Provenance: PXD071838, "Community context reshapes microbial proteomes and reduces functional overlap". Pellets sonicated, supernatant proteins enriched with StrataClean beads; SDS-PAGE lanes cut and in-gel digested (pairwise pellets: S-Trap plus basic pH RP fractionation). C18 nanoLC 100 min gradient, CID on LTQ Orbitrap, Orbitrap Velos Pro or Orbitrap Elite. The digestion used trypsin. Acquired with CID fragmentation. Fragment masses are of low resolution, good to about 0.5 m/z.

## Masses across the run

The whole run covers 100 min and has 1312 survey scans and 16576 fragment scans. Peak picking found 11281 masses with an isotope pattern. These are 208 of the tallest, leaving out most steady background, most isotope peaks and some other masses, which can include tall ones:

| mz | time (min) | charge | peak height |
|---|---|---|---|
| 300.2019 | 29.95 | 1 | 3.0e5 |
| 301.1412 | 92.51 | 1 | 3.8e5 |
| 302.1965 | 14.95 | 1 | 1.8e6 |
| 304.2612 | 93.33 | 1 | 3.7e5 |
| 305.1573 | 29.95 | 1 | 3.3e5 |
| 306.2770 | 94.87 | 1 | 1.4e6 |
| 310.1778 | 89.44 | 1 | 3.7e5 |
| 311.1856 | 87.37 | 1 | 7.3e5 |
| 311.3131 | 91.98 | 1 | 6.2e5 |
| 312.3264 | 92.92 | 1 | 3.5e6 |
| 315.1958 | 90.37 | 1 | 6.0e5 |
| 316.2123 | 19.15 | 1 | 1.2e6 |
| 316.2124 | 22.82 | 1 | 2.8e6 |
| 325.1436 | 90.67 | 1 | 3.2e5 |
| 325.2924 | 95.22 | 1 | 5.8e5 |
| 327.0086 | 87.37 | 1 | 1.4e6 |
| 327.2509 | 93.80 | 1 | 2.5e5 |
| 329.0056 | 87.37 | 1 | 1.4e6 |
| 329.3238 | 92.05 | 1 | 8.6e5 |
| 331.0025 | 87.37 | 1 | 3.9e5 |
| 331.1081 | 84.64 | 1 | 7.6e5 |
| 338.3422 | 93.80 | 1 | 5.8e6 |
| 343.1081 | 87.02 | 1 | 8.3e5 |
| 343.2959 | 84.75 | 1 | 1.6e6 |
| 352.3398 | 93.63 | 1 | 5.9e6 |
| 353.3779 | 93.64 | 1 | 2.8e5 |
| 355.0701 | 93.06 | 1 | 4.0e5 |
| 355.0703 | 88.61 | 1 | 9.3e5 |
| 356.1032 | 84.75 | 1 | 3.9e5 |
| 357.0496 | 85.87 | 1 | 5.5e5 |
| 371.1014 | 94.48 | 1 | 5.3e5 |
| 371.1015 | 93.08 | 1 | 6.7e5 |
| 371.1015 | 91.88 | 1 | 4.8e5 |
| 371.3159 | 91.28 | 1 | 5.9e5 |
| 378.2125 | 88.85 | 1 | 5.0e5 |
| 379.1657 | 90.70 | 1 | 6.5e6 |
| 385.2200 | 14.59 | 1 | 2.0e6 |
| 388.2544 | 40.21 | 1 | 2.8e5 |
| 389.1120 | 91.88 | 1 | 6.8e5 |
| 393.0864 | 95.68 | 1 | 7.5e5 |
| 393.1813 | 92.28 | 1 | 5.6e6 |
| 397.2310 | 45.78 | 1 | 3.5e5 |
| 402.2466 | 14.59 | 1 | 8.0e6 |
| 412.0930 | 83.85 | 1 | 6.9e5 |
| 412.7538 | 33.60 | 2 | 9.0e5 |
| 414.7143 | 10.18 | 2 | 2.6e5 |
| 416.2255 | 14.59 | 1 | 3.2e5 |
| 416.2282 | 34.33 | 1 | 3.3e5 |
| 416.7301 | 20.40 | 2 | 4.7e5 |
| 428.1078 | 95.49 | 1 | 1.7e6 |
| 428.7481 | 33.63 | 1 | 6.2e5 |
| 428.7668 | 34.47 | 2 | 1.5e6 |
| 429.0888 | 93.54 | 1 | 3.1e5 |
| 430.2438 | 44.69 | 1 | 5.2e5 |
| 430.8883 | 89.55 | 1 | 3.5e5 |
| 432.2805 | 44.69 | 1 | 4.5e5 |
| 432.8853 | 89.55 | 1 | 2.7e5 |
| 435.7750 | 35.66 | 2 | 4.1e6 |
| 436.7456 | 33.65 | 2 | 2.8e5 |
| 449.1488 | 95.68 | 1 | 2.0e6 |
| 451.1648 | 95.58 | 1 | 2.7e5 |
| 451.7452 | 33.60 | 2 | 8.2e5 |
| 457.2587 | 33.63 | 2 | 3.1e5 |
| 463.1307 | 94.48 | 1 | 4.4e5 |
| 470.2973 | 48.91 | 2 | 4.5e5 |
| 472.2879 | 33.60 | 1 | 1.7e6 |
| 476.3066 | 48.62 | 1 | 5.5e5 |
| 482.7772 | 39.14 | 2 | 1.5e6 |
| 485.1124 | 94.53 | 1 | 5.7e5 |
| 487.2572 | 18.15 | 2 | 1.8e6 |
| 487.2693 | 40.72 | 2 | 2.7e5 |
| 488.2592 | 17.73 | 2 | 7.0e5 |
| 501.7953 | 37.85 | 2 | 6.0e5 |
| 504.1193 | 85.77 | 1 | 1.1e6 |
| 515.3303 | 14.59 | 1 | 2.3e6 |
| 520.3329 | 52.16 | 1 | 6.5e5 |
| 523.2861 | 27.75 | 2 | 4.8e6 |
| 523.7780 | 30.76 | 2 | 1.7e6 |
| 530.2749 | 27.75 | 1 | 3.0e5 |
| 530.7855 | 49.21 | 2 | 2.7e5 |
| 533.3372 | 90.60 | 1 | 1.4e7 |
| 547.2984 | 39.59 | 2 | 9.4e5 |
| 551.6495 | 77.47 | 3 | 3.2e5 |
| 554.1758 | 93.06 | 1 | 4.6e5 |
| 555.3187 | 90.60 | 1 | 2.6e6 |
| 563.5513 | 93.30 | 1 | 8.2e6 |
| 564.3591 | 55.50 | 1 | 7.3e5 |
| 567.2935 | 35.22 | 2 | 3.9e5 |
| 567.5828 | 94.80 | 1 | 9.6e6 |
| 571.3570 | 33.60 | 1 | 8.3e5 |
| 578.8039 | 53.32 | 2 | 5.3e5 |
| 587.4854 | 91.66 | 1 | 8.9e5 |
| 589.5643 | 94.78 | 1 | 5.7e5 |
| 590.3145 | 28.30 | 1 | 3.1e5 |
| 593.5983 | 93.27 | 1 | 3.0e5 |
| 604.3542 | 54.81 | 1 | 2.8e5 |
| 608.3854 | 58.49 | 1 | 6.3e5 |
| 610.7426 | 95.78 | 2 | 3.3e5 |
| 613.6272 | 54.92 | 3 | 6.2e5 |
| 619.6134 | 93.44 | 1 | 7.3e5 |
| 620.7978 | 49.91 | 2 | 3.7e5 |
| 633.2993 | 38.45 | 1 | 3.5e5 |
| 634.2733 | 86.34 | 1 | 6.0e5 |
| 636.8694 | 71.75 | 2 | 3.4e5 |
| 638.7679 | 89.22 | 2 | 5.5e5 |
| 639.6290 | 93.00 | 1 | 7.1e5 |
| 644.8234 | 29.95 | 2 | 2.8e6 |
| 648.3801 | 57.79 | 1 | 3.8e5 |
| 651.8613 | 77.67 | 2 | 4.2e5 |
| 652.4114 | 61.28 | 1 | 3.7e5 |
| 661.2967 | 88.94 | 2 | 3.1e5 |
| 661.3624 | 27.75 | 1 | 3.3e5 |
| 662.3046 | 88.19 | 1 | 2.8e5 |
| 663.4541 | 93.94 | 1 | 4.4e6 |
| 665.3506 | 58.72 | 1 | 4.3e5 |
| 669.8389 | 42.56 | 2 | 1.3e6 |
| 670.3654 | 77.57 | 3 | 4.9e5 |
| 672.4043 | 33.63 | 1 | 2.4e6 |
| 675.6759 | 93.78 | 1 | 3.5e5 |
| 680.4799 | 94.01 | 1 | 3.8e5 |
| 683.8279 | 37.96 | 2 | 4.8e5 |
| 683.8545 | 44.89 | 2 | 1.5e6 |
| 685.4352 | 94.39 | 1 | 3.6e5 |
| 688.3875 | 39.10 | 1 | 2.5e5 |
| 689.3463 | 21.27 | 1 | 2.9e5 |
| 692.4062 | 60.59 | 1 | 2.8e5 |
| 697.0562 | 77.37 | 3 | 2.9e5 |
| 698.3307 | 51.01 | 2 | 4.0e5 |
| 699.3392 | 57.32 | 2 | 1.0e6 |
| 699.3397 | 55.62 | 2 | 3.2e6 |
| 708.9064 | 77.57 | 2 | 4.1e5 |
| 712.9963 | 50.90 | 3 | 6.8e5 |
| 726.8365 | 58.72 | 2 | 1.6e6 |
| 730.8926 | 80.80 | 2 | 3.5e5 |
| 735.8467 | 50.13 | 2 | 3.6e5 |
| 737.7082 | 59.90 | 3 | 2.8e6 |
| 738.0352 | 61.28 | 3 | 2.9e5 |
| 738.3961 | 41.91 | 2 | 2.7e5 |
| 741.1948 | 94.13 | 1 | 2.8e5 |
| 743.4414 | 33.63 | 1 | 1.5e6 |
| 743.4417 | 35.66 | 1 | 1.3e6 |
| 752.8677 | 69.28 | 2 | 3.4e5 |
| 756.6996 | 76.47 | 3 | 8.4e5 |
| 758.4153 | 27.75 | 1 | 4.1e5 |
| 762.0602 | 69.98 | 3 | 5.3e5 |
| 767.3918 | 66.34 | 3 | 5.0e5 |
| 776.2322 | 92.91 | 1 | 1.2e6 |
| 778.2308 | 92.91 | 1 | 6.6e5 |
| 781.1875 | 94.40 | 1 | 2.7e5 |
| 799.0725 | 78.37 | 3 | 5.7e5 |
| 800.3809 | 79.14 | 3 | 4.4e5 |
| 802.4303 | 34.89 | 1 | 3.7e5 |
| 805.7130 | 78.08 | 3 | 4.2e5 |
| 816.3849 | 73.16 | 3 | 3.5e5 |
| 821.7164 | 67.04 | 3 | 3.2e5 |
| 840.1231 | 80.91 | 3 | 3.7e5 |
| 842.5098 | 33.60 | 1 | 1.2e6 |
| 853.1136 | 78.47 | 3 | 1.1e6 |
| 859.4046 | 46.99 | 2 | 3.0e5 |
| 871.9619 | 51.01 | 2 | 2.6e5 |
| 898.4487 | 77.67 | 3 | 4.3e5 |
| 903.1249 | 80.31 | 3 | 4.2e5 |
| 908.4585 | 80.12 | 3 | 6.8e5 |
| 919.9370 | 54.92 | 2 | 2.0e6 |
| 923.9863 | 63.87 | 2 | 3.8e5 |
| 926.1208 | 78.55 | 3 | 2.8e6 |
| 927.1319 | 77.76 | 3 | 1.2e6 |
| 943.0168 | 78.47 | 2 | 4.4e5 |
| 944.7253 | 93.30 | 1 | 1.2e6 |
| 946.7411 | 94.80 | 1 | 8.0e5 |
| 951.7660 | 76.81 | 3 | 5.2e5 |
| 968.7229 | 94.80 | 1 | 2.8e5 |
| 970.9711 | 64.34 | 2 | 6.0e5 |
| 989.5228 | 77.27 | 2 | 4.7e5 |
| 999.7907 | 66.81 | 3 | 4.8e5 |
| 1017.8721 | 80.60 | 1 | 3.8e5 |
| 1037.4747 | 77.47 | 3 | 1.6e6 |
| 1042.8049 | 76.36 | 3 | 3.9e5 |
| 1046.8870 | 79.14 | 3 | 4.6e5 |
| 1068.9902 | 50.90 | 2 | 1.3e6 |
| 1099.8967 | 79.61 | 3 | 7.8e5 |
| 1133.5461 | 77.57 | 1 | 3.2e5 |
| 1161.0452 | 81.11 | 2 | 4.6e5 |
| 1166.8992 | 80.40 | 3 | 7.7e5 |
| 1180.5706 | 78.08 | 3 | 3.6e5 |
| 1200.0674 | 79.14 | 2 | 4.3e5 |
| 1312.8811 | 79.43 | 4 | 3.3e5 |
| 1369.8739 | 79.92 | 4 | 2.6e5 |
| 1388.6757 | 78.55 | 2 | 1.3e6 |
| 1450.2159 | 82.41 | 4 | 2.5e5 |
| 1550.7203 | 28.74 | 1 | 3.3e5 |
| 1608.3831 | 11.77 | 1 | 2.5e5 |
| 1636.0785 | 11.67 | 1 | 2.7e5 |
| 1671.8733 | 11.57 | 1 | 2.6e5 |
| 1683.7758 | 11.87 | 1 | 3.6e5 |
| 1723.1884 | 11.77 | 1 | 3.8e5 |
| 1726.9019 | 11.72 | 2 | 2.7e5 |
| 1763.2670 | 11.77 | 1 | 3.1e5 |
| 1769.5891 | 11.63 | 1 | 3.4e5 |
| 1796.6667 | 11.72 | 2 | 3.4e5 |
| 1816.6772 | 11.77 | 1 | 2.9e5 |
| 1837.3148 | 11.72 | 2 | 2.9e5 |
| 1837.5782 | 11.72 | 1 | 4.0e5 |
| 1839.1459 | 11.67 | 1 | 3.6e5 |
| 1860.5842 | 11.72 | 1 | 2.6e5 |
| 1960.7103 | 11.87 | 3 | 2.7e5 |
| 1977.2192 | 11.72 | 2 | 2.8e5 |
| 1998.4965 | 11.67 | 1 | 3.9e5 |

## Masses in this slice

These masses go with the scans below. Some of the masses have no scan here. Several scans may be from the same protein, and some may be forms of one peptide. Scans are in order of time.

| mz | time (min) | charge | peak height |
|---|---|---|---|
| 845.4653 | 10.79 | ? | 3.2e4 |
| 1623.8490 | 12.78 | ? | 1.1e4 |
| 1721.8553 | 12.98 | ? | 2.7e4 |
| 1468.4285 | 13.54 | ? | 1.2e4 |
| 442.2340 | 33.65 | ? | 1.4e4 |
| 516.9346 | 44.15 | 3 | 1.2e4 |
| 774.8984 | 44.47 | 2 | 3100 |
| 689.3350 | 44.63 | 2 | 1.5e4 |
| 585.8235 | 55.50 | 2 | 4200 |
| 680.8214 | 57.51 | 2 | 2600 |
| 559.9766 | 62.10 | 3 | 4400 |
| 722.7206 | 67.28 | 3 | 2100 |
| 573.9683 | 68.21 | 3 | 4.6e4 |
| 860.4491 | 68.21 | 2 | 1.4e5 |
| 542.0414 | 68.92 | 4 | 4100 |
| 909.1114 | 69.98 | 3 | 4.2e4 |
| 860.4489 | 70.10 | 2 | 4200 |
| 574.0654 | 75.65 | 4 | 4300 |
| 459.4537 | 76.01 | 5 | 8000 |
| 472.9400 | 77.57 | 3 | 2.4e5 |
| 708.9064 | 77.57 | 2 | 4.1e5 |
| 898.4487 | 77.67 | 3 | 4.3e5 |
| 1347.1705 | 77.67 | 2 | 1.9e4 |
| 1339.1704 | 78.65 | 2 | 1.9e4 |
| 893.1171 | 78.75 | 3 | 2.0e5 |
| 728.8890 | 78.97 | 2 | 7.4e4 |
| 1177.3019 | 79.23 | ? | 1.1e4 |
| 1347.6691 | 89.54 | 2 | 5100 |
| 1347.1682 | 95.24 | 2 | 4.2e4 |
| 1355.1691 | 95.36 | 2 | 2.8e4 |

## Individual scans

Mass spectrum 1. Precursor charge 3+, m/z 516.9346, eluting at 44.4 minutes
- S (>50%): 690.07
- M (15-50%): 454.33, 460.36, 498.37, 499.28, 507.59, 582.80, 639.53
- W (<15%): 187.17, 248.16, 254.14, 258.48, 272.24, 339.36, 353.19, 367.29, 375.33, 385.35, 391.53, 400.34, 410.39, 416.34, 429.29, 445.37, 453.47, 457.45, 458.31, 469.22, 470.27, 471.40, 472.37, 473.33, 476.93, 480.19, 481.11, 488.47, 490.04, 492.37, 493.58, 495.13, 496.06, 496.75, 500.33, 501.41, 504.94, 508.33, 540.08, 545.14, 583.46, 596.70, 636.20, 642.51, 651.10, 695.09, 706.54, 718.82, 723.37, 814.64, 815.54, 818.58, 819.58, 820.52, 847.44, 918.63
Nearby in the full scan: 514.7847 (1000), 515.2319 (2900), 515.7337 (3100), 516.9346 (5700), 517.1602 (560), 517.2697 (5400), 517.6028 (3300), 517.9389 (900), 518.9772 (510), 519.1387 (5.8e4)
Candidate peptides:
1. GITISSAHIEYETK [very high]
From: Elongation factor Tu (tuf, A0A1M5ZS90, Butyrivibrio fibrisolvens)
Explained peaks:
- y2, 248.16
- b3, 272.24
- b4, 385.35
- b5-H2O, 454.33
- y7(2+) or y12(3+), 460.36
- b5, 472.37
- y13(3+), 498.37
- y10(2+), 582.80
- y11(2+), 639.53
- b12-H2O(2+), 642.51
- y12(2+), 690.07

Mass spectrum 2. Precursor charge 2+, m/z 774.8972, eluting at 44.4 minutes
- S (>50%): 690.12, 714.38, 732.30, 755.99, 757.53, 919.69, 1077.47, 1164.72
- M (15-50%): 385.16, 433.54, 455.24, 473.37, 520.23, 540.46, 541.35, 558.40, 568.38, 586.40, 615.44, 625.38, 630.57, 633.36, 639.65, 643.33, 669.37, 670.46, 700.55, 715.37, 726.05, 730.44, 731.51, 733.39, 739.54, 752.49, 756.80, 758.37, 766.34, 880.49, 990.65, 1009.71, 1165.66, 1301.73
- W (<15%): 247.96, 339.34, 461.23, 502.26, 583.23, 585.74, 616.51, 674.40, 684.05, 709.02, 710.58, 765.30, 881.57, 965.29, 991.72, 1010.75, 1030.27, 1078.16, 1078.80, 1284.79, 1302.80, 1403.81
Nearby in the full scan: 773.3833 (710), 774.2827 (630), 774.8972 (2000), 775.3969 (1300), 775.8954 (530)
Candidate peptides:
1. GITISSAHIEYETK [very high]
From: Elongation factor Tu (tuf, A0A1M5ZS90, Butyrivibrio fibrisolvens)
Explained peaks:
- y4, 540.46
- b7, 630.57
- y11(2+), 639.65
- y5, 669.37
- y12(2+), 690.12
- a8, 739.54
- p-H2O(2+), 766.34
- b9, 880.49
- b9+i, 881.57
- y7, 919.69
- y8, 990.65
- y8+i, 991.72
- b10, 1009.71
- b10+i, 1010.75
- y9, 1077.47
- y10, 1164.72
- y10+i, 1165.66
- b12, 1301.73
- b12+i, 1302.80

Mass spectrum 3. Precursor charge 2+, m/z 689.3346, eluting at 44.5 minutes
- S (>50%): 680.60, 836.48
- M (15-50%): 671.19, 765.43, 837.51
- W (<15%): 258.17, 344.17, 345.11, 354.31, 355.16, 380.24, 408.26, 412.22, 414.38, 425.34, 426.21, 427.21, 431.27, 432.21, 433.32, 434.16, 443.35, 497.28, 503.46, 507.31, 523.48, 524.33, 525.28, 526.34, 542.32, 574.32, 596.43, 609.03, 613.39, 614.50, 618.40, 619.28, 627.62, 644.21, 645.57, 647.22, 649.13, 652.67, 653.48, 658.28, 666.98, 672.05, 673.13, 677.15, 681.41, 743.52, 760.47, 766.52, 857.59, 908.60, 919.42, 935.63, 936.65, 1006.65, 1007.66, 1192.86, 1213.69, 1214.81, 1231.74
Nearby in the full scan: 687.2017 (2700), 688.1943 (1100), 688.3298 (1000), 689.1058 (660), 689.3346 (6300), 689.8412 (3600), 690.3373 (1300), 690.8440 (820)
Candidate peptides:
1. QGGEAVAFDQIDK [very high]
From: Elongation factor Tu (tuf, A0A1M5ZS90, Butyrivibrio fibrisolvens)
Explained peaks:
- b4-H2O, 354.31
- b5-NH3, 426.21
- b5-NH3+i, 427.21
- y4, 503.46
- b6-H2O, 524.33
- b6-NH3, 525.28
- b6-NH3+i, 526.34
- b6, 542.32
- b7-NH3, 596.43
- b7, 613.39
- y5, 618.40
- y5+i, 619.28
- p-H2O(2+), 680.60
- b8, 760.47
- y6, 765.43
- y6+i, 766.52
- y7, 836.48
- y7+i, 837.51
- b9-H2O, 857.59
- y8, 935.63
- y8+i, 936.65
- y9, 1006.65
- y9+i, 1007.66

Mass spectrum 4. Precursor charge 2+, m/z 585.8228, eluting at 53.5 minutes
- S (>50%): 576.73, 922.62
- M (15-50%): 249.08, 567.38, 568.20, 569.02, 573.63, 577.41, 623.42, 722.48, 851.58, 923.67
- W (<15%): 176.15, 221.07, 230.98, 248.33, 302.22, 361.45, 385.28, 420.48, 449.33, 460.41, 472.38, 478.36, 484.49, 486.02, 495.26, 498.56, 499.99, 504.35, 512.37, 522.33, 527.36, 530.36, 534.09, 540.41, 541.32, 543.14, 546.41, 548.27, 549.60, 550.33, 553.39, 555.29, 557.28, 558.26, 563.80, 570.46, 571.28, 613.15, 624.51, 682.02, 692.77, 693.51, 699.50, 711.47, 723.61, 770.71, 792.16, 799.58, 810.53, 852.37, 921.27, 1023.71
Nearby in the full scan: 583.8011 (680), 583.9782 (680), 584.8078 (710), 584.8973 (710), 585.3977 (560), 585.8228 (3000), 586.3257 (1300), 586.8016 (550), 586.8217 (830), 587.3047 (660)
Candidate peptides:
1. FTAEVYVLTK [very high]
From: Elongation factor Tu (tuf, A0A1M5ZS90, Butyrivibrio fibrisolvens)
Explained peaks:
- a2, 221.07
- y2, 248.33
- b2, 249.08
- b3-H2O, 302.22
- y3, 361.45
- b4, 449.33
- y4, 460.41
- y9(2+), 512.37
- b5-H2O, 530.36
- b5, 548.27
- p-H2O(2+), 576.73
- y5, 623.42
- y5+i, 624.51
- b6, 711.47
- y6, 722.48
- y6+i, 723.61
- b7, 810.53
- y7, 851.58
- y8, 922.62
- y9, 1023.71

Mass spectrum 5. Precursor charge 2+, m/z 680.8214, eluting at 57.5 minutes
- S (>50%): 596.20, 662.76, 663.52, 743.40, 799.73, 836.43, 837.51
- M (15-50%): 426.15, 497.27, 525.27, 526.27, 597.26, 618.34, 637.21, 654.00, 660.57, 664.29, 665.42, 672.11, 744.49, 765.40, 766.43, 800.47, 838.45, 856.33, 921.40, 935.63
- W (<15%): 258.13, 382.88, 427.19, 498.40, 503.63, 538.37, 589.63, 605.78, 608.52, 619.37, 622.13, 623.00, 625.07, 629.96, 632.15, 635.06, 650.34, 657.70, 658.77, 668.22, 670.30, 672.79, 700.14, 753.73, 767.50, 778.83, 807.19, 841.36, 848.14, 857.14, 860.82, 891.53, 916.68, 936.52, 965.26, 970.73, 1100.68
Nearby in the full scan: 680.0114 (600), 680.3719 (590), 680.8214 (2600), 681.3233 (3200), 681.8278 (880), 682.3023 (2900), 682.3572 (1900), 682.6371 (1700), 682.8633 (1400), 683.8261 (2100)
Compared with scan 3, this peptide measures about 17.03 Da lighter. Shared peaks include that scan's y5, y6, y7 and y8. Shifted by that mass: that scan's b6 to 525.27, b7 to 596.20, b8 to 743.40.
Candidate peptides:
1. [Gln->pyro-Glu]-QGGEAVAFDQIDK [very high]
From: Elongation factor Tu (tuf, A0A1M5ZS90, Butyrivibrio fibrisolvens)
Explained peaks:
- b5, 426.15
- b5+i, 427.19
- a6, 497.27
- b6, 525.27
- b6+i, 526.27
- b7, 596.20
- b7+i, 597.26
- y5, 618.34
- y5+i, 619.37
- p-H2O(2+), 672.11
- b8, 743.40
- b8+i, 744.49
- y6, 765.40
- y6+i, 766.43
- y7, 836.43
- y7+i, 837.51
- b9-NH3, 841.36
- y8, 935.63
- y8+i, 936.52

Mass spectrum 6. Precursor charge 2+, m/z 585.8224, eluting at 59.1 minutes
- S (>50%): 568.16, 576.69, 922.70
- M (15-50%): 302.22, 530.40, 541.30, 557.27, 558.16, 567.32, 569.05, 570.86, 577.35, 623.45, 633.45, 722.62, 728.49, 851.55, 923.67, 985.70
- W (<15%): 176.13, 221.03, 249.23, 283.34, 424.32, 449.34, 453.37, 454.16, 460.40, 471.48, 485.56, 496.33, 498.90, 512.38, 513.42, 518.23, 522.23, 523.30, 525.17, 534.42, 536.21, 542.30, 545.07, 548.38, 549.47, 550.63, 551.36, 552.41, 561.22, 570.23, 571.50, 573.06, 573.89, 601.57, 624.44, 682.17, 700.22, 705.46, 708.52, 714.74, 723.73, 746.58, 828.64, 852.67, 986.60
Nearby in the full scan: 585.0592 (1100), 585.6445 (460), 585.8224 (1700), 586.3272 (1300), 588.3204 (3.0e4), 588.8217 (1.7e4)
The same precursor as scan 4, but 6 min later. The peaks in common include scan 4's b4, b5, y4, y5, y6, y7, y8 and y9(2+).
Candidate peptides:
1. FTAEVYVLTK [very high]
From: Elongation factor Tu (tuf, A0A1M5ZS90, Butyrivibrio fibrisolvens)
Explained peaks:
- b2, 249.23
- b3-H2O, 302.22
- b4, 449.34
- y4, 460.40
- y9(2+), 512.38
- b5-H2O, 530.40
- b5, 548.38
- p-H2O(2+), 576.69
- y5, 623.45
- y5+i, 624.44
- y6, 722.62
- y6+i, 723.73
- y7, 851.55
- y7+i, 852.67
- y8, 922.70

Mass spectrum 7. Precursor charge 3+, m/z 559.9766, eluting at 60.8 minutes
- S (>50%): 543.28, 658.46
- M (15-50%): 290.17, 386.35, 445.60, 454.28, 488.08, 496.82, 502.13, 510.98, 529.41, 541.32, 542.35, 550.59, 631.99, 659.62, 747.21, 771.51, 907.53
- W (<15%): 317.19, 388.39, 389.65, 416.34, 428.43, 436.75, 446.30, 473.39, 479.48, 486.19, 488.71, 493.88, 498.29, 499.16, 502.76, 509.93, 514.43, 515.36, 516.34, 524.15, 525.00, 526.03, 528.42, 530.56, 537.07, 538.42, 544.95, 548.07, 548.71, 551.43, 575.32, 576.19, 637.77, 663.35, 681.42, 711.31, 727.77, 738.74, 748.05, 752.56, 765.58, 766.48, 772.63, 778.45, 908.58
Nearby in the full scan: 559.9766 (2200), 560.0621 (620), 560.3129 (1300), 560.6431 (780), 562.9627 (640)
Candidate peptides:
1. GQLHLNDEIEIVGIK [very high]
From: Elongation factor Tu (tuf, A0A1M5ZS90, Butyrivibrio fibrisolvens)
Explained peaks:
- y3, 317.19
- y7(2+), 386.35
- b7(2+), 389.65
- y4, 416.34
- b8(2+), 454.28
- b9(2+), 510.98
- y5, 529.41
- y5+i, 530.56
- y14(3+), 541.32
- b10(2+), 575.32
- b11(2+), 631.99
- y6, 658.46
- y6+i, 659.62
- b6, 663.35
- b12(2+) or y12-H2O(2+), 681.42
- y13(2+), 747.21
- b14(2+), 766.48
- y7, 771.51
- y7+i, 772.63
- b7, 778.45
- b8, 907.53
- b8+i, 908.58

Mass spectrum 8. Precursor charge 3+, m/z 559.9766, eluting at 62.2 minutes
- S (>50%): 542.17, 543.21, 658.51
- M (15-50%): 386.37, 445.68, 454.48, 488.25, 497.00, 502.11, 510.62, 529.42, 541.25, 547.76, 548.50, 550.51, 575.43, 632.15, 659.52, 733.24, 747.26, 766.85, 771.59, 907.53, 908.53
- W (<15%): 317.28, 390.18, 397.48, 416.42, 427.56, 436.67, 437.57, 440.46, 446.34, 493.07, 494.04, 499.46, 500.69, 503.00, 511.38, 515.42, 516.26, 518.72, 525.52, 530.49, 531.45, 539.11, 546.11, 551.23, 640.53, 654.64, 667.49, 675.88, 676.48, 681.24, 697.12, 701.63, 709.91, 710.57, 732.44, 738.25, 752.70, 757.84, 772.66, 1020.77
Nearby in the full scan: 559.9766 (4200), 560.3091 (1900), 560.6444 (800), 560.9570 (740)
The same precursor as scan 7. Recurring here: that scan's y3, y4, y5, y6, y7, y7(2+), y13(2+) and y14(3+).
Candidate peptides:
1. GQLHLNDEIEIVGIK [very high]
From: Elongation factor Tu (tuf, A0A1M5ZS90, Butyrivibrio fibrisolvens)
Explained peaks:
- y3, 317.28
- y7(2+), 386.37
- y4, 416.42
- b8(2+), 454.48
- b9(2+), 510.62
- y5, 529.42
- y5+i, 530.49
- b5-H2O, 531.45
- y14(3+), 541.25
- b10(2+), 575.43
- b11(2+), 632.15
- y6-H2O, 640.53
- y6, 658.51
- y6+i, 659.52
- b13(2+), 709.91
- y13(2+), 747.26
- y7, 771.59
- y7+i, 772.66
- b8, 907.53
- b8+i, 908.53

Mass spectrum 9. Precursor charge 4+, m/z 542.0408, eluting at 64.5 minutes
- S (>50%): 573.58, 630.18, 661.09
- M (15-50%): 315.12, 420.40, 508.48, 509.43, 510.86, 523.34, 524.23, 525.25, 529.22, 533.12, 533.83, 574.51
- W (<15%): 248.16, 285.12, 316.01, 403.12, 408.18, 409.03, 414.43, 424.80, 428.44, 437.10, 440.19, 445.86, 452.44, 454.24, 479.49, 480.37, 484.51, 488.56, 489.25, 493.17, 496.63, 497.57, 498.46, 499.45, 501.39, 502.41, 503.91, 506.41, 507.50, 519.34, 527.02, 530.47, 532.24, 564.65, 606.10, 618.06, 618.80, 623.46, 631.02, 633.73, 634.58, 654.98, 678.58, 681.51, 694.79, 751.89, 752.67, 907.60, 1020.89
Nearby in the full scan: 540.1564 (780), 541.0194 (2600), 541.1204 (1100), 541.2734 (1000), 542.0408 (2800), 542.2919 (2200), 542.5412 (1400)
Relative to scan 7, this peptide measures about 487.23 Da heavier. The peaks in common include that scan's b8, b8(2+) and b9(2+). Moved by the same mass, divided by the ion's charge: scan 7's y7(2+) to 630.18 (y11(2+) here).
Candidate peptides:
1. GQLHLNDEIEIVGIKEETK [very high]
From: Elongation factor Tu (tuf, A0A1M5ZS90, Butyrivibrio fibrisolvens)
Explained peaks:
- y2, 248.16
- y11(3+), 420.40
- y8(2+), 452.44
- b8(2+), 454.24
- y4-NH3, 489.25
- y4, 506.41
- b9(2+), 510.86
- b5-NH3, 532.24
- y14-H2O(3+), 533.83
- y10(2+), 573.58
- y11(2+), 630.18
- y17(3+), 661.09
- b12(2+), 681.51
- y12(2+), 694.79
- y13(2+), 751.89
- b8, 907.60

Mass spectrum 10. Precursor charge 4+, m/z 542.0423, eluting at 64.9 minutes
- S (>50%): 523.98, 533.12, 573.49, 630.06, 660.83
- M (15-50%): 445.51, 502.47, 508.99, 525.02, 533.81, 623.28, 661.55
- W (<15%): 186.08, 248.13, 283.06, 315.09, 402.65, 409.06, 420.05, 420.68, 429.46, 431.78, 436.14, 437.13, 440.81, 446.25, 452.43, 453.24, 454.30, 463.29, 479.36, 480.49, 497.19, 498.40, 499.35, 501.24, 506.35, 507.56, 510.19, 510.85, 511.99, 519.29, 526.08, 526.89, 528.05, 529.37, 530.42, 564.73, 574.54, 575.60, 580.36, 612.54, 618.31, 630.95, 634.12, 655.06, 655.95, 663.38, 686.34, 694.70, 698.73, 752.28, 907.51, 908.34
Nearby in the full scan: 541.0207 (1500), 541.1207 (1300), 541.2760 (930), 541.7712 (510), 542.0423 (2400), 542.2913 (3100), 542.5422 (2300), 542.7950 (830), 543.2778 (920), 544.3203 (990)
Same precursor as scan 9 and at about the same time. The peaks in common include that scan's b9(2+), y2, y4, y10(2+), y11(2+), y12(2+), y13(2+) and y17(3+).
Candidate peptides:
1. GQLHLNDEIEIVGIKEETK [very high]
From: Elongation factor Tu (tuf, A0A1M5ZS90, Butyrivibrio fibrisolvens)
Explained peaks:
- b2, 186.08
- y2, 248.13
- y7(2+), 402.65
- b4, 436.14
- b8(2+), 454.30
- y4, 506.35
- y9(2+), 508.99
- b9(2+), 510.85
- y10(2+), 573.49
- y11(2+), 630.06
- y17(3+), 660.83
- b6, 663.38
- y12(2+), 694.70
- y13(2+), 752.28
- b8, 907.51
- b8+i, 908.34

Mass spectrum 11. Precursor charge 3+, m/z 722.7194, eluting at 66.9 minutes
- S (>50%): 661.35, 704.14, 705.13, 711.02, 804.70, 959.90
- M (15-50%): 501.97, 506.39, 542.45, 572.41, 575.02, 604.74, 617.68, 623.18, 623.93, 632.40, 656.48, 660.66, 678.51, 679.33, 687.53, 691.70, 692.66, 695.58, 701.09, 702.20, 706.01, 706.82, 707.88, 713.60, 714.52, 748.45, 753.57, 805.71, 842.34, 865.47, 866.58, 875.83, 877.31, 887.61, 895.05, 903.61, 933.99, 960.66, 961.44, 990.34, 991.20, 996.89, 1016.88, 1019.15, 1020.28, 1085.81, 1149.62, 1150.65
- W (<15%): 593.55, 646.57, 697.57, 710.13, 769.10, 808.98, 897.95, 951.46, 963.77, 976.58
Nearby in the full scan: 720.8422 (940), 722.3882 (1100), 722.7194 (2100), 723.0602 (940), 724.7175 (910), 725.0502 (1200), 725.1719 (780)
Candidate peptides:
1. GQLHLNDEIEIVGIKEETK at M+1 [very high]
From: Elongation factor Tu (tuf, A0A1M5ZS90, Butyrivibrio fibrisolvens)
Explained peaks:
- y4, 506.39
- b13(2+), 710.13
- y7, 804.70
- y7+i, 805.71
- y14(2+), 808.98
- y15(2+), 865.47
- b16(2+), 895.05
- y8, 903.61
- y16(2+), 933.99
- b17(2+), 959.90
- b10, 1149.62

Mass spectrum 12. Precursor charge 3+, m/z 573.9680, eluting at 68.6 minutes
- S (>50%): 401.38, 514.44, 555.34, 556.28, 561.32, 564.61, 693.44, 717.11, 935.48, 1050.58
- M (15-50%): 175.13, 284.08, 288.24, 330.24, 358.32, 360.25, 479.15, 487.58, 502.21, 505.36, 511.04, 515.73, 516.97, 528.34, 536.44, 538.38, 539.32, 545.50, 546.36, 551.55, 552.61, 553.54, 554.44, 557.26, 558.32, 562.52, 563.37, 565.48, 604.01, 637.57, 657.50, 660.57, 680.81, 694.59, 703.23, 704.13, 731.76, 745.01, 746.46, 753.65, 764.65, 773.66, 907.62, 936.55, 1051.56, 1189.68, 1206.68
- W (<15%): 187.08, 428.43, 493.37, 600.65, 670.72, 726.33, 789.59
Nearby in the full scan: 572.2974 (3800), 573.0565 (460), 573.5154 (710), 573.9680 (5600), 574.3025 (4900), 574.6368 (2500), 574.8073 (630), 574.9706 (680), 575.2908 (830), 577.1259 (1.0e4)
Candidate peptides:
1. TLDYAEAGDNVGILLR [very high]
From: Elongation factor Tu (tuf, A0A1M5ZS90, Butyrivibrio fibrisolvens)
Explained peaks:
- y1, 175.13
- y2, 288.24
- b3, 330.24
- y3, 401.38
- y9(2+), 479.15
- b4, 493.37
- y4, 514.44
- y5-NH3, 554.44
- b12(2+), 604.01
- b13(2+), 660.57
- y6, 670.72
- b6, 693.44
- b6+i, 694.59
- b14(2+), 717.11
- b7-H2O, 746.46
- y14(2+), 753.65
- b15-H2O(2+) or b7, 764.65
- b15(2+), 773.66
- b10, 1050.58
- b10+i, 1051.56
- b12, 1206.68

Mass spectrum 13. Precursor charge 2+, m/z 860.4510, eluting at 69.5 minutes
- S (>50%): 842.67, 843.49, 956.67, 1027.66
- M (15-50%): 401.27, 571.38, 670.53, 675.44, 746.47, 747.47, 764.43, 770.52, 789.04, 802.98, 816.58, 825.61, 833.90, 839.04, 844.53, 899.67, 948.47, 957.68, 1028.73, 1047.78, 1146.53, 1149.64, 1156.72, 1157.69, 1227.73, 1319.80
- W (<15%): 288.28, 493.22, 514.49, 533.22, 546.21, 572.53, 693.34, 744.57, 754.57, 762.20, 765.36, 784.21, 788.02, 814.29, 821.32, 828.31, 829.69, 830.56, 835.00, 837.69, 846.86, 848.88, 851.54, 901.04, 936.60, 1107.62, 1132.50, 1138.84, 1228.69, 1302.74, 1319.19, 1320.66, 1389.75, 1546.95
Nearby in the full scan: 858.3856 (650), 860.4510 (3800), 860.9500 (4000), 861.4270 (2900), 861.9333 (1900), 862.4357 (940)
The same neutral mass as scan 12, at another charge. Shared peaks include scan 12's b4, b6, y2, y3, y4 and y6.
Candidate peptides:
1. TLDYAEAGDNVGILLR [very high]
From: Elongation factor Tu (tuf, A0A1M5ZS90, Butyrivibrio fibrisolvens)
Explained peaks:
- y2, 288.28
- y3, 401.27
- b4, 493.22
- y4, 514.49
- b5-H2O, 546.21
- y5, 571.38
- y5+i, 572.53
- y6, 670.53
- b6-H2O, 675.44
- b6, 693.34
- b7-H2O, 746.47
- b7-H2O+i, 747.47
- b7, 764.43
- b8, 821.32
- p-H2O(2+), 851.54
- y8, 899.67
- b9, 936.60
- y9, 956.67
- y9+i, 957.68
- y10, 1027.66
- y10+i, 1028.73
- b11-NH3, 1132.50
- b11, 1149.64
- y11, 1156.72
- y11+i, 1157.69
- y12, 1227.73
- y12+i, 1228.69
- b13-NH3, 1302.74
- b13, 1319.80
- b13+i, 1320.66

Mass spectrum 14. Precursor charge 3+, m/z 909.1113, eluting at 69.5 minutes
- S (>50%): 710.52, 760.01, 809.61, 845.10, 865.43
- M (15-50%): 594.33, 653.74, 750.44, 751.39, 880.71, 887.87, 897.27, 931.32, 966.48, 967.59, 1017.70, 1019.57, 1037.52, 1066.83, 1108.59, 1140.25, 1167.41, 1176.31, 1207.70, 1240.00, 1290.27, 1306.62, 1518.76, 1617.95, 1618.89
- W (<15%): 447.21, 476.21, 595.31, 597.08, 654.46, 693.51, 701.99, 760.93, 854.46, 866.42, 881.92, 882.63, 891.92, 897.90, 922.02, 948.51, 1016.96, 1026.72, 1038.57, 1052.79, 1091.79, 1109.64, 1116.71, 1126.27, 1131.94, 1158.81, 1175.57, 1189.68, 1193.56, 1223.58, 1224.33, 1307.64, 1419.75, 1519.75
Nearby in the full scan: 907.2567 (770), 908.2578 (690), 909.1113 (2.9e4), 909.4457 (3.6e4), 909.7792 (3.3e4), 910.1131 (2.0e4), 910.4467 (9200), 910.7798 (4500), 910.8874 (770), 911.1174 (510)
Candidate peptides: no confident match

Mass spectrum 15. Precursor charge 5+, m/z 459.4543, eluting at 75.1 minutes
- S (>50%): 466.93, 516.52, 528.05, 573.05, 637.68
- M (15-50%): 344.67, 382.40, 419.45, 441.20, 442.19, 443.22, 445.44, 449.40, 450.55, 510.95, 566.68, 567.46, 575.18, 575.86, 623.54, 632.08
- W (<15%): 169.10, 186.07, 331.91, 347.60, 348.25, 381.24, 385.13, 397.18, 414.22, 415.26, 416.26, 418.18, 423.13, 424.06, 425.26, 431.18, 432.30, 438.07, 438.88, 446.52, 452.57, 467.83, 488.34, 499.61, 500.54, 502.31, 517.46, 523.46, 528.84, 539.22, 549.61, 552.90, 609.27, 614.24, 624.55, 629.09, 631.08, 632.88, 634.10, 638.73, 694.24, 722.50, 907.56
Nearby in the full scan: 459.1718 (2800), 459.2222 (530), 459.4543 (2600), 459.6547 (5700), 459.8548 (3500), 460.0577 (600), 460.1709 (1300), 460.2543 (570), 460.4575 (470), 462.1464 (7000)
Compared with scan 10, this peptide measures about 128.10 Da heavier. The peaks in common include that scan's b2, b8 and b9(2+). Moved by the same mass, divided by the ion's charge: that scan's y7(2+) to 466.93 (y8(2+) here), y9(2+) to 573.05 (y10(2+) here), y10(2+) to 637.68 (y11(2+) here), y11(2+) to 694.24 (y12(2+) here).
Candidate peptides:
1. GQLHLNDEIEIVGIKEETKK [very high]
From: Elongation factor Tu (tuf, A0A1M5ZS90, Butyrivibrio fibrisolvens)
Explained peaks:
- b2-NH3, 169.10
- b2, 186.07
- y10(3+), 382.40
- b4-H2O, 418.18
- y8(2+), 466.93
- y4-NH3, 488.34
- b9(2+), 510.95
- y9(2+), 516.52
- y10(2+), 573.05
- b10(2+), 575.18
- b11(2+), 632.08
- y11(2+), 637.68
- y12(2+), 694.24
- b8, 907.56

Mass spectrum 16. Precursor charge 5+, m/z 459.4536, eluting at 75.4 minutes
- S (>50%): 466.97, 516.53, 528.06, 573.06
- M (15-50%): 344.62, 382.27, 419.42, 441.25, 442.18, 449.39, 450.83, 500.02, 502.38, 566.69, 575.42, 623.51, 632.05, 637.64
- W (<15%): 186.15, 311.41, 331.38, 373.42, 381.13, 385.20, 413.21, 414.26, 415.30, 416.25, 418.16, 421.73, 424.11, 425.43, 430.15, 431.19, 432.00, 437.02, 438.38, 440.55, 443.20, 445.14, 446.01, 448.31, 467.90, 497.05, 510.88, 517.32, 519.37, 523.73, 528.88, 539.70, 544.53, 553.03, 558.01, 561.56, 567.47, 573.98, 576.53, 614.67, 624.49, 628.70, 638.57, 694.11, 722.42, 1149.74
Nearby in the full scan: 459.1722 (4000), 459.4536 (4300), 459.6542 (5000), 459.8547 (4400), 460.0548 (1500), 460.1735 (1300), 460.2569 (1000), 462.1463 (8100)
Same precursor as scan 15 and at about the same time. The peaks in common include scan 15's b9(2+), b10(2+), b11(2+), y8(2+), y9(2+), y10(2+), y11(2+) and y12(2+).
Candidate peptides:
1. GQLHLNDEIEIVGIKEETKK [high]
From: Elongation factor Tu (tuf, A0A1M5ZS90, Butyrivibrio fibrisolvens)
Explained peaks:
- b2, 186.15
- b4-H2O, 418.16
- y11(3+), 425.43
- y7(2+), 438.38
- y8(2+), 466.97
- b9(2+), 510.88
- y9(2+), 516.53
- b10-H2O(2+) or b10-NH3(2+), 566.69
- y10(2+), 573.06
- b10(2+), 575.42
- b11(2+), 632.05
- y11(2+), 637.64
- y12(2+), 694.11
- b10, 1149.74

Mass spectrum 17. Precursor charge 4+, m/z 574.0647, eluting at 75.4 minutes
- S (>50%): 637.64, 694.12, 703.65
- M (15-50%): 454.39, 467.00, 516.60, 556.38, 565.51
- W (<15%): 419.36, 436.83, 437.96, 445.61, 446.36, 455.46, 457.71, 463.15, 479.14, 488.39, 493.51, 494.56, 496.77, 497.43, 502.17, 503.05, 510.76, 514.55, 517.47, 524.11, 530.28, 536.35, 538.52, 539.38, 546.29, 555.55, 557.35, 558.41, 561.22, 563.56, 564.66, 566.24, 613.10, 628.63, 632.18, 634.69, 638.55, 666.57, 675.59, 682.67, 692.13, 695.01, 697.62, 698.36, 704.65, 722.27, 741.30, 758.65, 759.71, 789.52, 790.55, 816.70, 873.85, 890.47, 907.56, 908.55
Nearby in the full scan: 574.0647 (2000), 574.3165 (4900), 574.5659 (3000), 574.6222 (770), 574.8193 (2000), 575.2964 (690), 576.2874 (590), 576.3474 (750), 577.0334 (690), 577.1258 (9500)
The same neutral mass as scan 16, in a different charge state and at about the same time. The peaks in common include scan 16's b9(2+), y8(2+), y9(2+), y11(2+) and y12(2+).
Candidate peptides:
1. GQLHLNDEIEIVGIKEETKK [high]
From: Elongation factor Tu (tuf, A0A1M5ZS90, Butyrivibrio fibrisolvens)
Explained peaks:
- b8(2+), 454.39
- y12(3+), 463.15
- y8(2+), 467.00
- b9(2+), 510.76
- y9(2+), 516.60
- y11(2+), 637.64
- y12(2+), 694.12
- y18(3+), 703.65
- y13(2+), 758.65
- b8, 907.56
- b8+i, 908.55

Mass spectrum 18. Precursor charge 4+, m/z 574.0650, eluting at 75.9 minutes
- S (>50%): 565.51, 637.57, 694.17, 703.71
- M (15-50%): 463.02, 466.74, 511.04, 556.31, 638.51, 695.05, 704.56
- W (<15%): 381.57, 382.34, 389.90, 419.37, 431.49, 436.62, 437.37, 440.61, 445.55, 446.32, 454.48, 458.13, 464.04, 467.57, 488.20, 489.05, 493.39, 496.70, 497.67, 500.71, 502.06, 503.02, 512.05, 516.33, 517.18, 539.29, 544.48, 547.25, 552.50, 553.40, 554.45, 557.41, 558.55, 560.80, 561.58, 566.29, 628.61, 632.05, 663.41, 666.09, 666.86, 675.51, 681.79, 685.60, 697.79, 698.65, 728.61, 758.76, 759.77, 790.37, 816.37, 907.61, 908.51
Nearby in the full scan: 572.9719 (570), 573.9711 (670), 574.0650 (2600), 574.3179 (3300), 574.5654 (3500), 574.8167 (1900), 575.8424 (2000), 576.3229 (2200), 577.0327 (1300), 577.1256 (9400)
Same neutral mass as scan 16, at another charge and at about the same time. The peaks in common include that scan's b9(2+), b11(2+), y8(2+), y9(2+), y11(2+) and y12(2+).
Candidate peptides:
1. GQLHLNDEIEIVGIKEETKK [very high]
From: Elongation factor Tu (tuf, A0A1M5ZS90, Butyrivibrio fibrisolvens)
Explained peaks:
- b8(2+), 454.48
- y12(3+), 463.02
- y8(2+), 466.74
- y4-NH3, 488.20
- b9(2+), 511.04
- y9(2+), 516.33
- y14(3+), 544.48
- b11(2+), 632.05
- y11(2+), 637.57
- b6, 663.41
- y17(3+), 666.09
- y12(2+), 694.17
- y18(3+), 703.71
- y14(2+), 816.37
- b8, 907.61
- b8+i, 908.51

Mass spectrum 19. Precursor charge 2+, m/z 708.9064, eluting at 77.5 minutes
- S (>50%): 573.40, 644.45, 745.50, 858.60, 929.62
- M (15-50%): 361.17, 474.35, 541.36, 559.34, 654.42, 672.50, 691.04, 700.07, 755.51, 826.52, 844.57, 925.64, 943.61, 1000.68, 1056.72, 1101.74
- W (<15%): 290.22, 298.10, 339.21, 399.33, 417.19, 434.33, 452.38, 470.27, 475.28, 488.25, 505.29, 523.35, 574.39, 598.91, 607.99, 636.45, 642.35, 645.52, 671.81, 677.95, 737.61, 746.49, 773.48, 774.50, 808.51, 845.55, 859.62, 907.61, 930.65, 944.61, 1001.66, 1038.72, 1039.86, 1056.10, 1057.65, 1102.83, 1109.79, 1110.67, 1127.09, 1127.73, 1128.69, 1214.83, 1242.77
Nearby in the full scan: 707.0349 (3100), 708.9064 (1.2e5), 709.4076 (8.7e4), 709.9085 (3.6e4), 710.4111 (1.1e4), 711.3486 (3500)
Candidate peptides:
1. TTLTAAITAVLADR [very high]
From: Elongation factor Tu (tuf, A0A1M5ZS90, Butyrivibrio fibrisolvens)
Explained peaks:
- y2, 290.22
- y3, 361.17
- b4-H2O, 399.33
- b4, 417.19
- b5-H2O, 470.27
- y4, 474.35
- y4+i, 475.28
- b5, 488.25
- b6-H2O, 541.36
- b6, 559.34
- y5, 573.40
- y5+i, 574.39
- y12-H2O(2+), 598.91
- y12(2+), 607.99
- y6, 644.45
- y6+i, 645.52
- b7-H2O, 654.42
- b7, 672.50
- p-H2O(2+), 700.07
- y7, 745.50
- y7+i, 746.49
- b8-H2O, 755.51
- b8, 773.48
- b8+i, 774.50
- b9-H2O, 826.52
- b9, 844.57
- b9+i, 845.55
- y8, 858.60
- y8+i, 859.62
- b10-H2O, 925.64
- y9, 929.62
- y9+i, 930.65
- b10, 943.61
- b10+i, 944.61
- y10, 1000.68
- y10+i, 1001.66
- b11-H2O, 1038.72
- b11-H2O+i, 1039.86
- b11, 1056.72
- b11+i, 1057.65
- y11, 1101.74
- y11+i, 1102.83
- b12-H2O, 1109.79
- b12-H2O+i, 1110.67
- b12, 1127.73
- b12+i, 1128.69
- y12, 1214.83
- b13, 1242.77

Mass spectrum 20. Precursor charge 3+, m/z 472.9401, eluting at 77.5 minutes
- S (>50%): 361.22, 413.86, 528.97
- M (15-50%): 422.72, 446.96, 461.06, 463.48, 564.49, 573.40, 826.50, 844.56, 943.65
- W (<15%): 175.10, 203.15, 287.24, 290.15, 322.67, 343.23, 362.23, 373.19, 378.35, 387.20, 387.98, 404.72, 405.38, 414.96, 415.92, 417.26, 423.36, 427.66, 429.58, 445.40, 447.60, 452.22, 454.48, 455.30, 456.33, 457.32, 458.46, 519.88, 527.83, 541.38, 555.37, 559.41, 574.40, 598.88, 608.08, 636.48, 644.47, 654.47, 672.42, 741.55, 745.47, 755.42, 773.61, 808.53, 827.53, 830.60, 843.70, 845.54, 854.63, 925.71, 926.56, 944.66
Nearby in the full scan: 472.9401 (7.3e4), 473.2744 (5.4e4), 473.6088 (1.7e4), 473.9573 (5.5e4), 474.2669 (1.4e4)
Same neutral mass as scan 19, in a different charge state and at about the same time. Shared peaks include scan 19's b9, b10, y2, y3, y5, y6, y7 and y12(2+).
Candidate peptides:
1. TTLTAAITAVLADR [very high]
From: Elongation factor Tu (tuf, A0A1M5ZS90, Butyrivibrio fibrisolvens)
Explained peaks:
- y1, 175.10
- b2, 203.15
- y5(2+), 287.24
- y2, 290.15
- y3-H2O, 343.23
- y3, 361.22
- y3+i, 362.23
- y7(2+), 373.19
- b8-H2O(2+), 378.35
- b8(2+), 387.20
- b9-H2O(2+), 413.86
- b4, 417.26
- b9(2+), 422.72
- b10-H2O(2+), 463.48
- b11(2+), 528.97
- b6-H2O, 541.38
- b6, 559.41
- b12(2+), 564.49
- y5, 573.40
- y5+i, 574.40
- y12-H2O(2+), 598.88
- y12(2+), 608.08
- y6, 644.47
- b7-H2O, 654.47
- b7, 672.42
- y7, 745.47
- b8, 773.61
- b9-H2O, 826.50
- b9-H2O+i, 827.53
- b9, 844.56
- b9+i, 845.54
- b10, 943.65
- b10+i, 944.66

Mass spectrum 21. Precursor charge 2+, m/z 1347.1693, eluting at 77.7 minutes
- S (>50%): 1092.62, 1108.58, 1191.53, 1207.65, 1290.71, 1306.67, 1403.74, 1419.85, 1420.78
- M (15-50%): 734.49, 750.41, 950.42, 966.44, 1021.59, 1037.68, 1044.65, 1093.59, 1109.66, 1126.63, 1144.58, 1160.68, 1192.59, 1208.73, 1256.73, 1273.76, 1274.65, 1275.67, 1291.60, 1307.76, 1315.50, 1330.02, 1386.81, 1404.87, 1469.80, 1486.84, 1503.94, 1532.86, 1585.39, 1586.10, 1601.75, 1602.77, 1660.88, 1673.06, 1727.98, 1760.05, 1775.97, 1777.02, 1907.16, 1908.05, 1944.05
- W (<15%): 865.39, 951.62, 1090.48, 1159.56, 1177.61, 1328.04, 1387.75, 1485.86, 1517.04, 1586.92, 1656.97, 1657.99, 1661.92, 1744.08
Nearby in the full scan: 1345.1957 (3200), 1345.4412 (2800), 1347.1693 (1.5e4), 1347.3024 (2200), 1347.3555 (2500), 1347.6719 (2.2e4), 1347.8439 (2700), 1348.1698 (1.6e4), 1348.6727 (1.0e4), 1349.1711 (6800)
Candidate peptides:
1. NMITGAAQMDGAILVVAATDGVM[Oxidation]AQTK [very high]
From: Elongation factor Tu (tuf, A0A1M5ZS90, Butyrivibrio fibrisolvens)
Explained peaks:
- y7, 750.41
- y8, 865.39
- y9, 966.44
- y10, 1037.68
- b11, 1090.48
- y11, 1108.58
- y11+i, 1109.66
- b12-NH3, 1144.58
- y12, 1207.65
- y12+i, 1208.73
- b13-H2O, 1256.73
- b13, 1274.65
- b13+i, 1275.67
- y13, 1306.67
- y13+i, 1307.76
- b14, 1387.75
- y14, 1419.85
- y14+i, 1420.78
- b15-NH3, 1469.80
- b15, 1486.84
- y15, 1532.86
- b17, 1656.97
- b17+i, 1657.99
- y17, 1660.88
- y17+i, 1661.92
- b18, 1727.98
- y18, 1775.97
- y18+i, 1777.02
- y19, 1907.16
- y19+i, 1908.05
- b20, 1944.05

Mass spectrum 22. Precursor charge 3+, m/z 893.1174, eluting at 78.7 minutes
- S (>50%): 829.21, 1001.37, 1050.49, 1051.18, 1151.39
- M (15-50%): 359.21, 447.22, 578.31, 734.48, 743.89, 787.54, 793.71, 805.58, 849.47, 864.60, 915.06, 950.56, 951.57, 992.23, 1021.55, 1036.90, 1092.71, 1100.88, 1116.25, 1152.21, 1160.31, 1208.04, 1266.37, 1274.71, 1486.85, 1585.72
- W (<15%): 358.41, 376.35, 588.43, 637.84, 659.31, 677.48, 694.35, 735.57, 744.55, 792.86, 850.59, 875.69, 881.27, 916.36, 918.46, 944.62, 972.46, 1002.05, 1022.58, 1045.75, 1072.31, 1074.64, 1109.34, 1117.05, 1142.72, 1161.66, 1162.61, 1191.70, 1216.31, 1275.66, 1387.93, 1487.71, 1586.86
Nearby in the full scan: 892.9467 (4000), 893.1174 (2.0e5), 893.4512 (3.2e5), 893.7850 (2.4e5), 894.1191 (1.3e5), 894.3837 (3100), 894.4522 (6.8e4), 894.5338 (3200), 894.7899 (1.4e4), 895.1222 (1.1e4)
Relative to scan 21, the neutral mass is about 15.99 Da lighter. Shared peaks include scan 21's b13 and b15. Moved by the same mass: that scan's y7 to 734.48, y8 to 849.47, y9 to 950.56, y10 to 1021.55, y11 to 1092.71.
Candidate peptides:
1. NMITGAAQMDGAILVVAATDGVMAQTK [very high]
From: Elongation factor Tu (tuf, A0A1M5ZS90, Butyrivibrio fibrisolvens)
Explained peaks:
- y3-H2O, 358.41
- b3, 359.21
- y3, 376.35
- y4, 447.22
- y5, 578.31
- b6, 588.43
- b13(2+), 637.84
- b7, 659.31
- y6, 677.48
- b14(2+), 694.35
- y7, 734.48
- y7+i, 735.57
- b15(2+), 743.89
- b8, 787.54
- b16(2+), 793.71
- b17(2+), 829.21
- y8, 849.47
- y8+i, 850.59
- b18(2+), 864.60
- b19(2+), 915.06
- b9, 918.46
- y9, 950.56
- y9+i, 951.57
- b20(2+), 972.46
- b21-H2O(2+), 992.23
- b21(2+), 1001.37
- y10, 1021.55
- y10+i, 1022.58
- y21(2+), 1045.75
- b22(2+), 1050.49
- y22-H2O(2+), 1072.31
- y11-H2O, 1074.64
- y11, 1092.71
- b23(2+), 1116.25
- b24-H2O(2+), 1142.72
- b24(2+) or y24-H2O(2+), 1151.39
- y24(2+), 1160.31
- b12, 1161.66
- b12+i, 1162.61
- y12, 1191.70
- b26(2+), 1266.37
- b13, 1274.71
- b13+i, 1275.66
- b15, 1486.85
- b15+i, 1487.71

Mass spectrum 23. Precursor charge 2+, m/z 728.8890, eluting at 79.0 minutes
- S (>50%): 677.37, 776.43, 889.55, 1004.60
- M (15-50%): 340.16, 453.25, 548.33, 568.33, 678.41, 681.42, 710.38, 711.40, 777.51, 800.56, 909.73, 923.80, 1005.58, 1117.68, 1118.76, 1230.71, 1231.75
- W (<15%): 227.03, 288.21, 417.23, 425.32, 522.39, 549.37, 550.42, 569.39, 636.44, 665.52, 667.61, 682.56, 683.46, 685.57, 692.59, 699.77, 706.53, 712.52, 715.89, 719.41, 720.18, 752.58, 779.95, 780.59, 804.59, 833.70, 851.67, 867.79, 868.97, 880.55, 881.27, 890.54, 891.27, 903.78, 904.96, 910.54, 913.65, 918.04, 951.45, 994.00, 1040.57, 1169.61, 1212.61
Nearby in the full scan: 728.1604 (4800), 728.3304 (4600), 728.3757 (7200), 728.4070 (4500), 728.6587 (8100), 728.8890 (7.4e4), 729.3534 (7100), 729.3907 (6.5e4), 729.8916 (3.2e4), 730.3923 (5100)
Candidate peptides:
1. PELLDLVEMEIR [very high]
From: Elongation factor Tu (tuf, A0A1M5ZS90, Butyrivibrio fibrisolvens)
Explained peaks:
- b2, 227.03
- y2, 288.21
- b3, 340.16
- y3, 417.23
- a4, 425.32
- b4, 453.25
- y4, 548.33
- y4+i, 549.37
- b5-H2O or y9-H2O(2+), 550.42
- b5, 568.33
- b5+i, 569.39
- y5, 677.37
- y5+i, 678.41
- b6, 681.42
- b6+i, 682.56
- p-H2O(2+), 720.18
- a7, 752.58
- y6, 776.43
- y6+i, 777.51
- b7, 780.59
- y7, 889.55
- y7+i, 890.54
- y8, 1004.60
- y8+i, 1005.58
- b9, 1040.57
- y9, 1117.68
- y9+i, 1118.76
- b10, 1169.61
- y10-H2O, 1212.61
- y10, 1230.71
- y10+i, 1231.75

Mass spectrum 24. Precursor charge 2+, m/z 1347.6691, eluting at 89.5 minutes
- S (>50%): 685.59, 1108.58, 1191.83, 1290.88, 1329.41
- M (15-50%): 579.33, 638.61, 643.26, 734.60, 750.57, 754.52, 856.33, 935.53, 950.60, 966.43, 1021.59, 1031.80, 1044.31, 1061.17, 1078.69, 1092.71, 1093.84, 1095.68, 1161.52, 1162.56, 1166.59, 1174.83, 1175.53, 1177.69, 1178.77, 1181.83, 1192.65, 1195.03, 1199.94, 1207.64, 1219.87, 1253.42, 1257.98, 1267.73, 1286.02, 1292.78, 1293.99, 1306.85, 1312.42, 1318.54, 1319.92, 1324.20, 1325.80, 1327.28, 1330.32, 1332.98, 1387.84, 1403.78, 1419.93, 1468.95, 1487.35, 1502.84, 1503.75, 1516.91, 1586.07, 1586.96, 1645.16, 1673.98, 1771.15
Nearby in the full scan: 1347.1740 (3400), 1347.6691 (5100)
Candidate peptides:
1. NMITGAAQM[Oxidation]DGAILVVAATDGVMAQTK at M+1 [low]
2. NM[Oxidation]ITGAAQMDGAILVVAATDGVMAQTK at M+1 [very low]
Positional isomers that this scan does not fully resolve.
From: Elongation factor Tu (tuf, A0A1M5ZS90, Butyrivibrio fibrisolvens)
Explained peaks (first sequence):
- y7, 734.60
- y9, 950.60
- y10, 1021.59
- a11, 1078.69
- y11, 1092.71
- y11+i, 1093.84
- y12-NH3, 1174.83
- b12, 1177.69
- y12, 1191.83
- y12+i, 1192.65
- y13, 1290.88
- b14, 1403.78
- b15, 1502.84
- y15, 1516.91
- y17, 1645.16

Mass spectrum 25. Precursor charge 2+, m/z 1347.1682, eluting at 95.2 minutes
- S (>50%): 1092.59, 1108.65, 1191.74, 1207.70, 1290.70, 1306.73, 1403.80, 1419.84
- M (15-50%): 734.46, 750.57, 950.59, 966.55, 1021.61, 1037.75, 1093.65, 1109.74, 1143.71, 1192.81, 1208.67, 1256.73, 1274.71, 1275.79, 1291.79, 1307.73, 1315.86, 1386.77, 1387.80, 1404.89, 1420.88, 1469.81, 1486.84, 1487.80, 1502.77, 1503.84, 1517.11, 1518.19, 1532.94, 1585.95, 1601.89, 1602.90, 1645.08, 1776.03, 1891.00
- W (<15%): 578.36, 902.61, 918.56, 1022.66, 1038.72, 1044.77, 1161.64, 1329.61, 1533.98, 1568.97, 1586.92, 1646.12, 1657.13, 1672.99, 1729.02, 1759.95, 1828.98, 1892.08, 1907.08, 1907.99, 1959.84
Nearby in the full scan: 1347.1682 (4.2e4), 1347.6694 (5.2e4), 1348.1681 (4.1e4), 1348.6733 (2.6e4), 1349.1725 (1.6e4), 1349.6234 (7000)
Same precursor as scan 21, but 17 min later. The peaks in common include that scan's y10, y11, y12, y13, y14, y15, y18 and y19.
Candidate peptides:
1. NMITGAAQMDGAILVVAATDGVM[Oxidation]AQTK [high]
From: Elongation factor Tu (tuf, A0A1M5ZS90, Butyrivibrio fibrisolvens)
Explained peaks:
- y7, 750.57
- b9, 918.56
- y9, 966.55
- y10, 1037.75
- y10+i, 1038.72
- y21-H2O(2+), 1044.77
- y11, 1108.65
- y11+i, 1109.74
- b12-H2O, 1143.71
- b12, 1161.64
- y12, 1207.70
- y12+i, 1208.67
- b13-H2O, 1256.73
- b13, 1274.71
- b13+i, 1275.79
- y13, 1306.73
- y13+i, 1307.73
- b14, 1387.80
- y14, 1419.84
- y14+i, 1420.88
- b15-NH3, 1469.81
- b15, 1486.84
- b15+i, 1487.80
- y15, 1532.94
- y15+i, 1533.98
- b16-NH3, 1568.97
- b16, 1585.95
- y18, 1776.03
- b19, 1828.98
- y19, 1907.08
- y19+i, 1907.99

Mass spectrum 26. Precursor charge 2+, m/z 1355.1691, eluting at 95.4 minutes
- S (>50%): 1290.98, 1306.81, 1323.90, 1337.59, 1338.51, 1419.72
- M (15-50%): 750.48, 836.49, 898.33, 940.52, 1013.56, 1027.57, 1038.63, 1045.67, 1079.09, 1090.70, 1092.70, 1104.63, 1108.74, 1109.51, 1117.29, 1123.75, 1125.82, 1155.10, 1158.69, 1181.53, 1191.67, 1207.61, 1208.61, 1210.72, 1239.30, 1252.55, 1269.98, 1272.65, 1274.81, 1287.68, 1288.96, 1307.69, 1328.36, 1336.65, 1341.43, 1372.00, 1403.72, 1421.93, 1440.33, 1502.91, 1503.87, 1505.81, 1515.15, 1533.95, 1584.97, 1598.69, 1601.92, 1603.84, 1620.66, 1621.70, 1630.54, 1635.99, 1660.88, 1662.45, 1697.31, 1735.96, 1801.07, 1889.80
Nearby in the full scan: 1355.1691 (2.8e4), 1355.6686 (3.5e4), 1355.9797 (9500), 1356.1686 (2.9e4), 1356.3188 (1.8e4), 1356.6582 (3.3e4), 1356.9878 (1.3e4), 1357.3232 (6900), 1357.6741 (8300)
Compared with scan 21, this peptide measures about 16.00 Da heavier. The peaks in common include that scan's y7, y11, y12, y13, y14 and y17. Moved by the same mass: that scan's b14 to 1403.72, b15 to 1502.91.
Candidate peptides:
1. NMITGAAQM[Oxidation]DGAILVVAATDGVM[Oxidation]AQTK [low]
2. NM[Oxidation]ITGAAQMDGAILVVAATDGVM[Oxidation]AQTK [low]
Positional isomers that this scan does not fully resolve.
From: Elongation factor Tu (tuf, A0A1M5ZS90, Butyrivibrio fibrisolvens)
Explained peaks (first sequence):
- y7, 750.48
- y11, 1108.74
- y23(2+), 1125.82
- y12, 1207.61
- b13-H2O, 1272.65
- y13, 1306.81
- y13+i, 1307.69
- b14, 1403.72
- y14, 1419.72
- b15, 1502.91
- b15+i, 1503.87
- b16-NH3, 1584.97
- b16, 1601.92
- y16, 1603.84
- y17, 1660.88

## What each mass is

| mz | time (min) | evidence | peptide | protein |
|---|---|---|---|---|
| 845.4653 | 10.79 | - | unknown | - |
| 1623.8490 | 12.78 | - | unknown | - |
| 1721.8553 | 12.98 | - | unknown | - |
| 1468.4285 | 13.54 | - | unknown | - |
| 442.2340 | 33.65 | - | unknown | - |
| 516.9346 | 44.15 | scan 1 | GITISSAHIEYETK | tuf |
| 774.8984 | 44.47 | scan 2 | GITISSAHIEYETK | tuf |
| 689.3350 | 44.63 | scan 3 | QGGEAVAFDQIDK | tuf |
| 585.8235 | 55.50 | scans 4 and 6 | FTAEVYVLTK | tuf |
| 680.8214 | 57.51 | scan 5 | [Gln->pyro-Glu]-QGGEAVAFDQIDK | tuf |
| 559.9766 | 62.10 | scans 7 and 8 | GQLHLNDEIEIVGIK | tuf |
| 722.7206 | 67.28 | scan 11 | GQLHLNDEIEIVGIKEETK at M+1 | tuf |
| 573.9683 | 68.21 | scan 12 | TLDYAEAGDNVGILLR | tuf |
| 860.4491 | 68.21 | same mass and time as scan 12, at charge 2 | TLDYAEAGDNVGILLR | tuf |
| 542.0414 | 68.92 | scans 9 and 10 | GQLHLNDEIEIVGIKEETK | tuf |
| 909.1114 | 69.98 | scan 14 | unknown | - |
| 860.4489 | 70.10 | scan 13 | TLDYAEAGDNVGILLR | tuf |
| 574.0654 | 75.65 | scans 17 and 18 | GQLHLNDEIEIVGIKEETKK | tuf |
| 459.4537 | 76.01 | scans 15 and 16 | GQLHLNDEIEIVGIKEETKK | tuf |
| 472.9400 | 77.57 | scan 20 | TTLTAAITAVLADR | tuf |
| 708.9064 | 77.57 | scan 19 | TTLTAAITAVLADR | tuf |
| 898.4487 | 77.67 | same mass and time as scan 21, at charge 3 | NMITGAAQMDGAILVVAATDGVM[Oxidation]AQTK | tuf |
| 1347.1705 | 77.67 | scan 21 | NMITGAAQMDGAILVVAATDGVM[Oxidation]AQTK | tuf |
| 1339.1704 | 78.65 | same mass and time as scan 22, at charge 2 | NMITGAAQMDGAILVVAATDGVMAQTK | tuf |
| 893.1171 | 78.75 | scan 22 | NMITGAAQMDGAILVVAATDGVMAQTK | tuf |
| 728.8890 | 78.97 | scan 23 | PELLDLVEMEIR | tuf |
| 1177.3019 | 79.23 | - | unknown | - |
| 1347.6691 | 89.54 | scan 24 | NMITGAAQM[Oxidation]DGAILVVAATDGVMAQTK at M+1 (site uncertain) | tuf |
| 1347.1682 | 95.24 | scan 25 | NMITGAAQMDGAILVVAATDGVM[Oxidation]AQTK | tuf |
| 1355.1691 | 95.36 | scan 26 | NMITGAAQM[Oxidation]DGAILVVAATDGVM[Oxidation]AQTK (site uncertain) | tuf |

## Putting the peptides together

- Scans 1, 2, 3, 4, 5, 6, 7, 8, 9, 10, 11, 12, 13, 15, 16, 17, 18, 19, 20, 21, 22, 23, 24, 25 and 26: 10 peptides of Elongation factor Tu (tuf, A0A1M5ZS90, Butyrivibrio fibrisolvens). These scans cover residues 26-52, 60-73, 91-117, 144-155, 236-255, 267-282 and 307-316 of its 396 residues.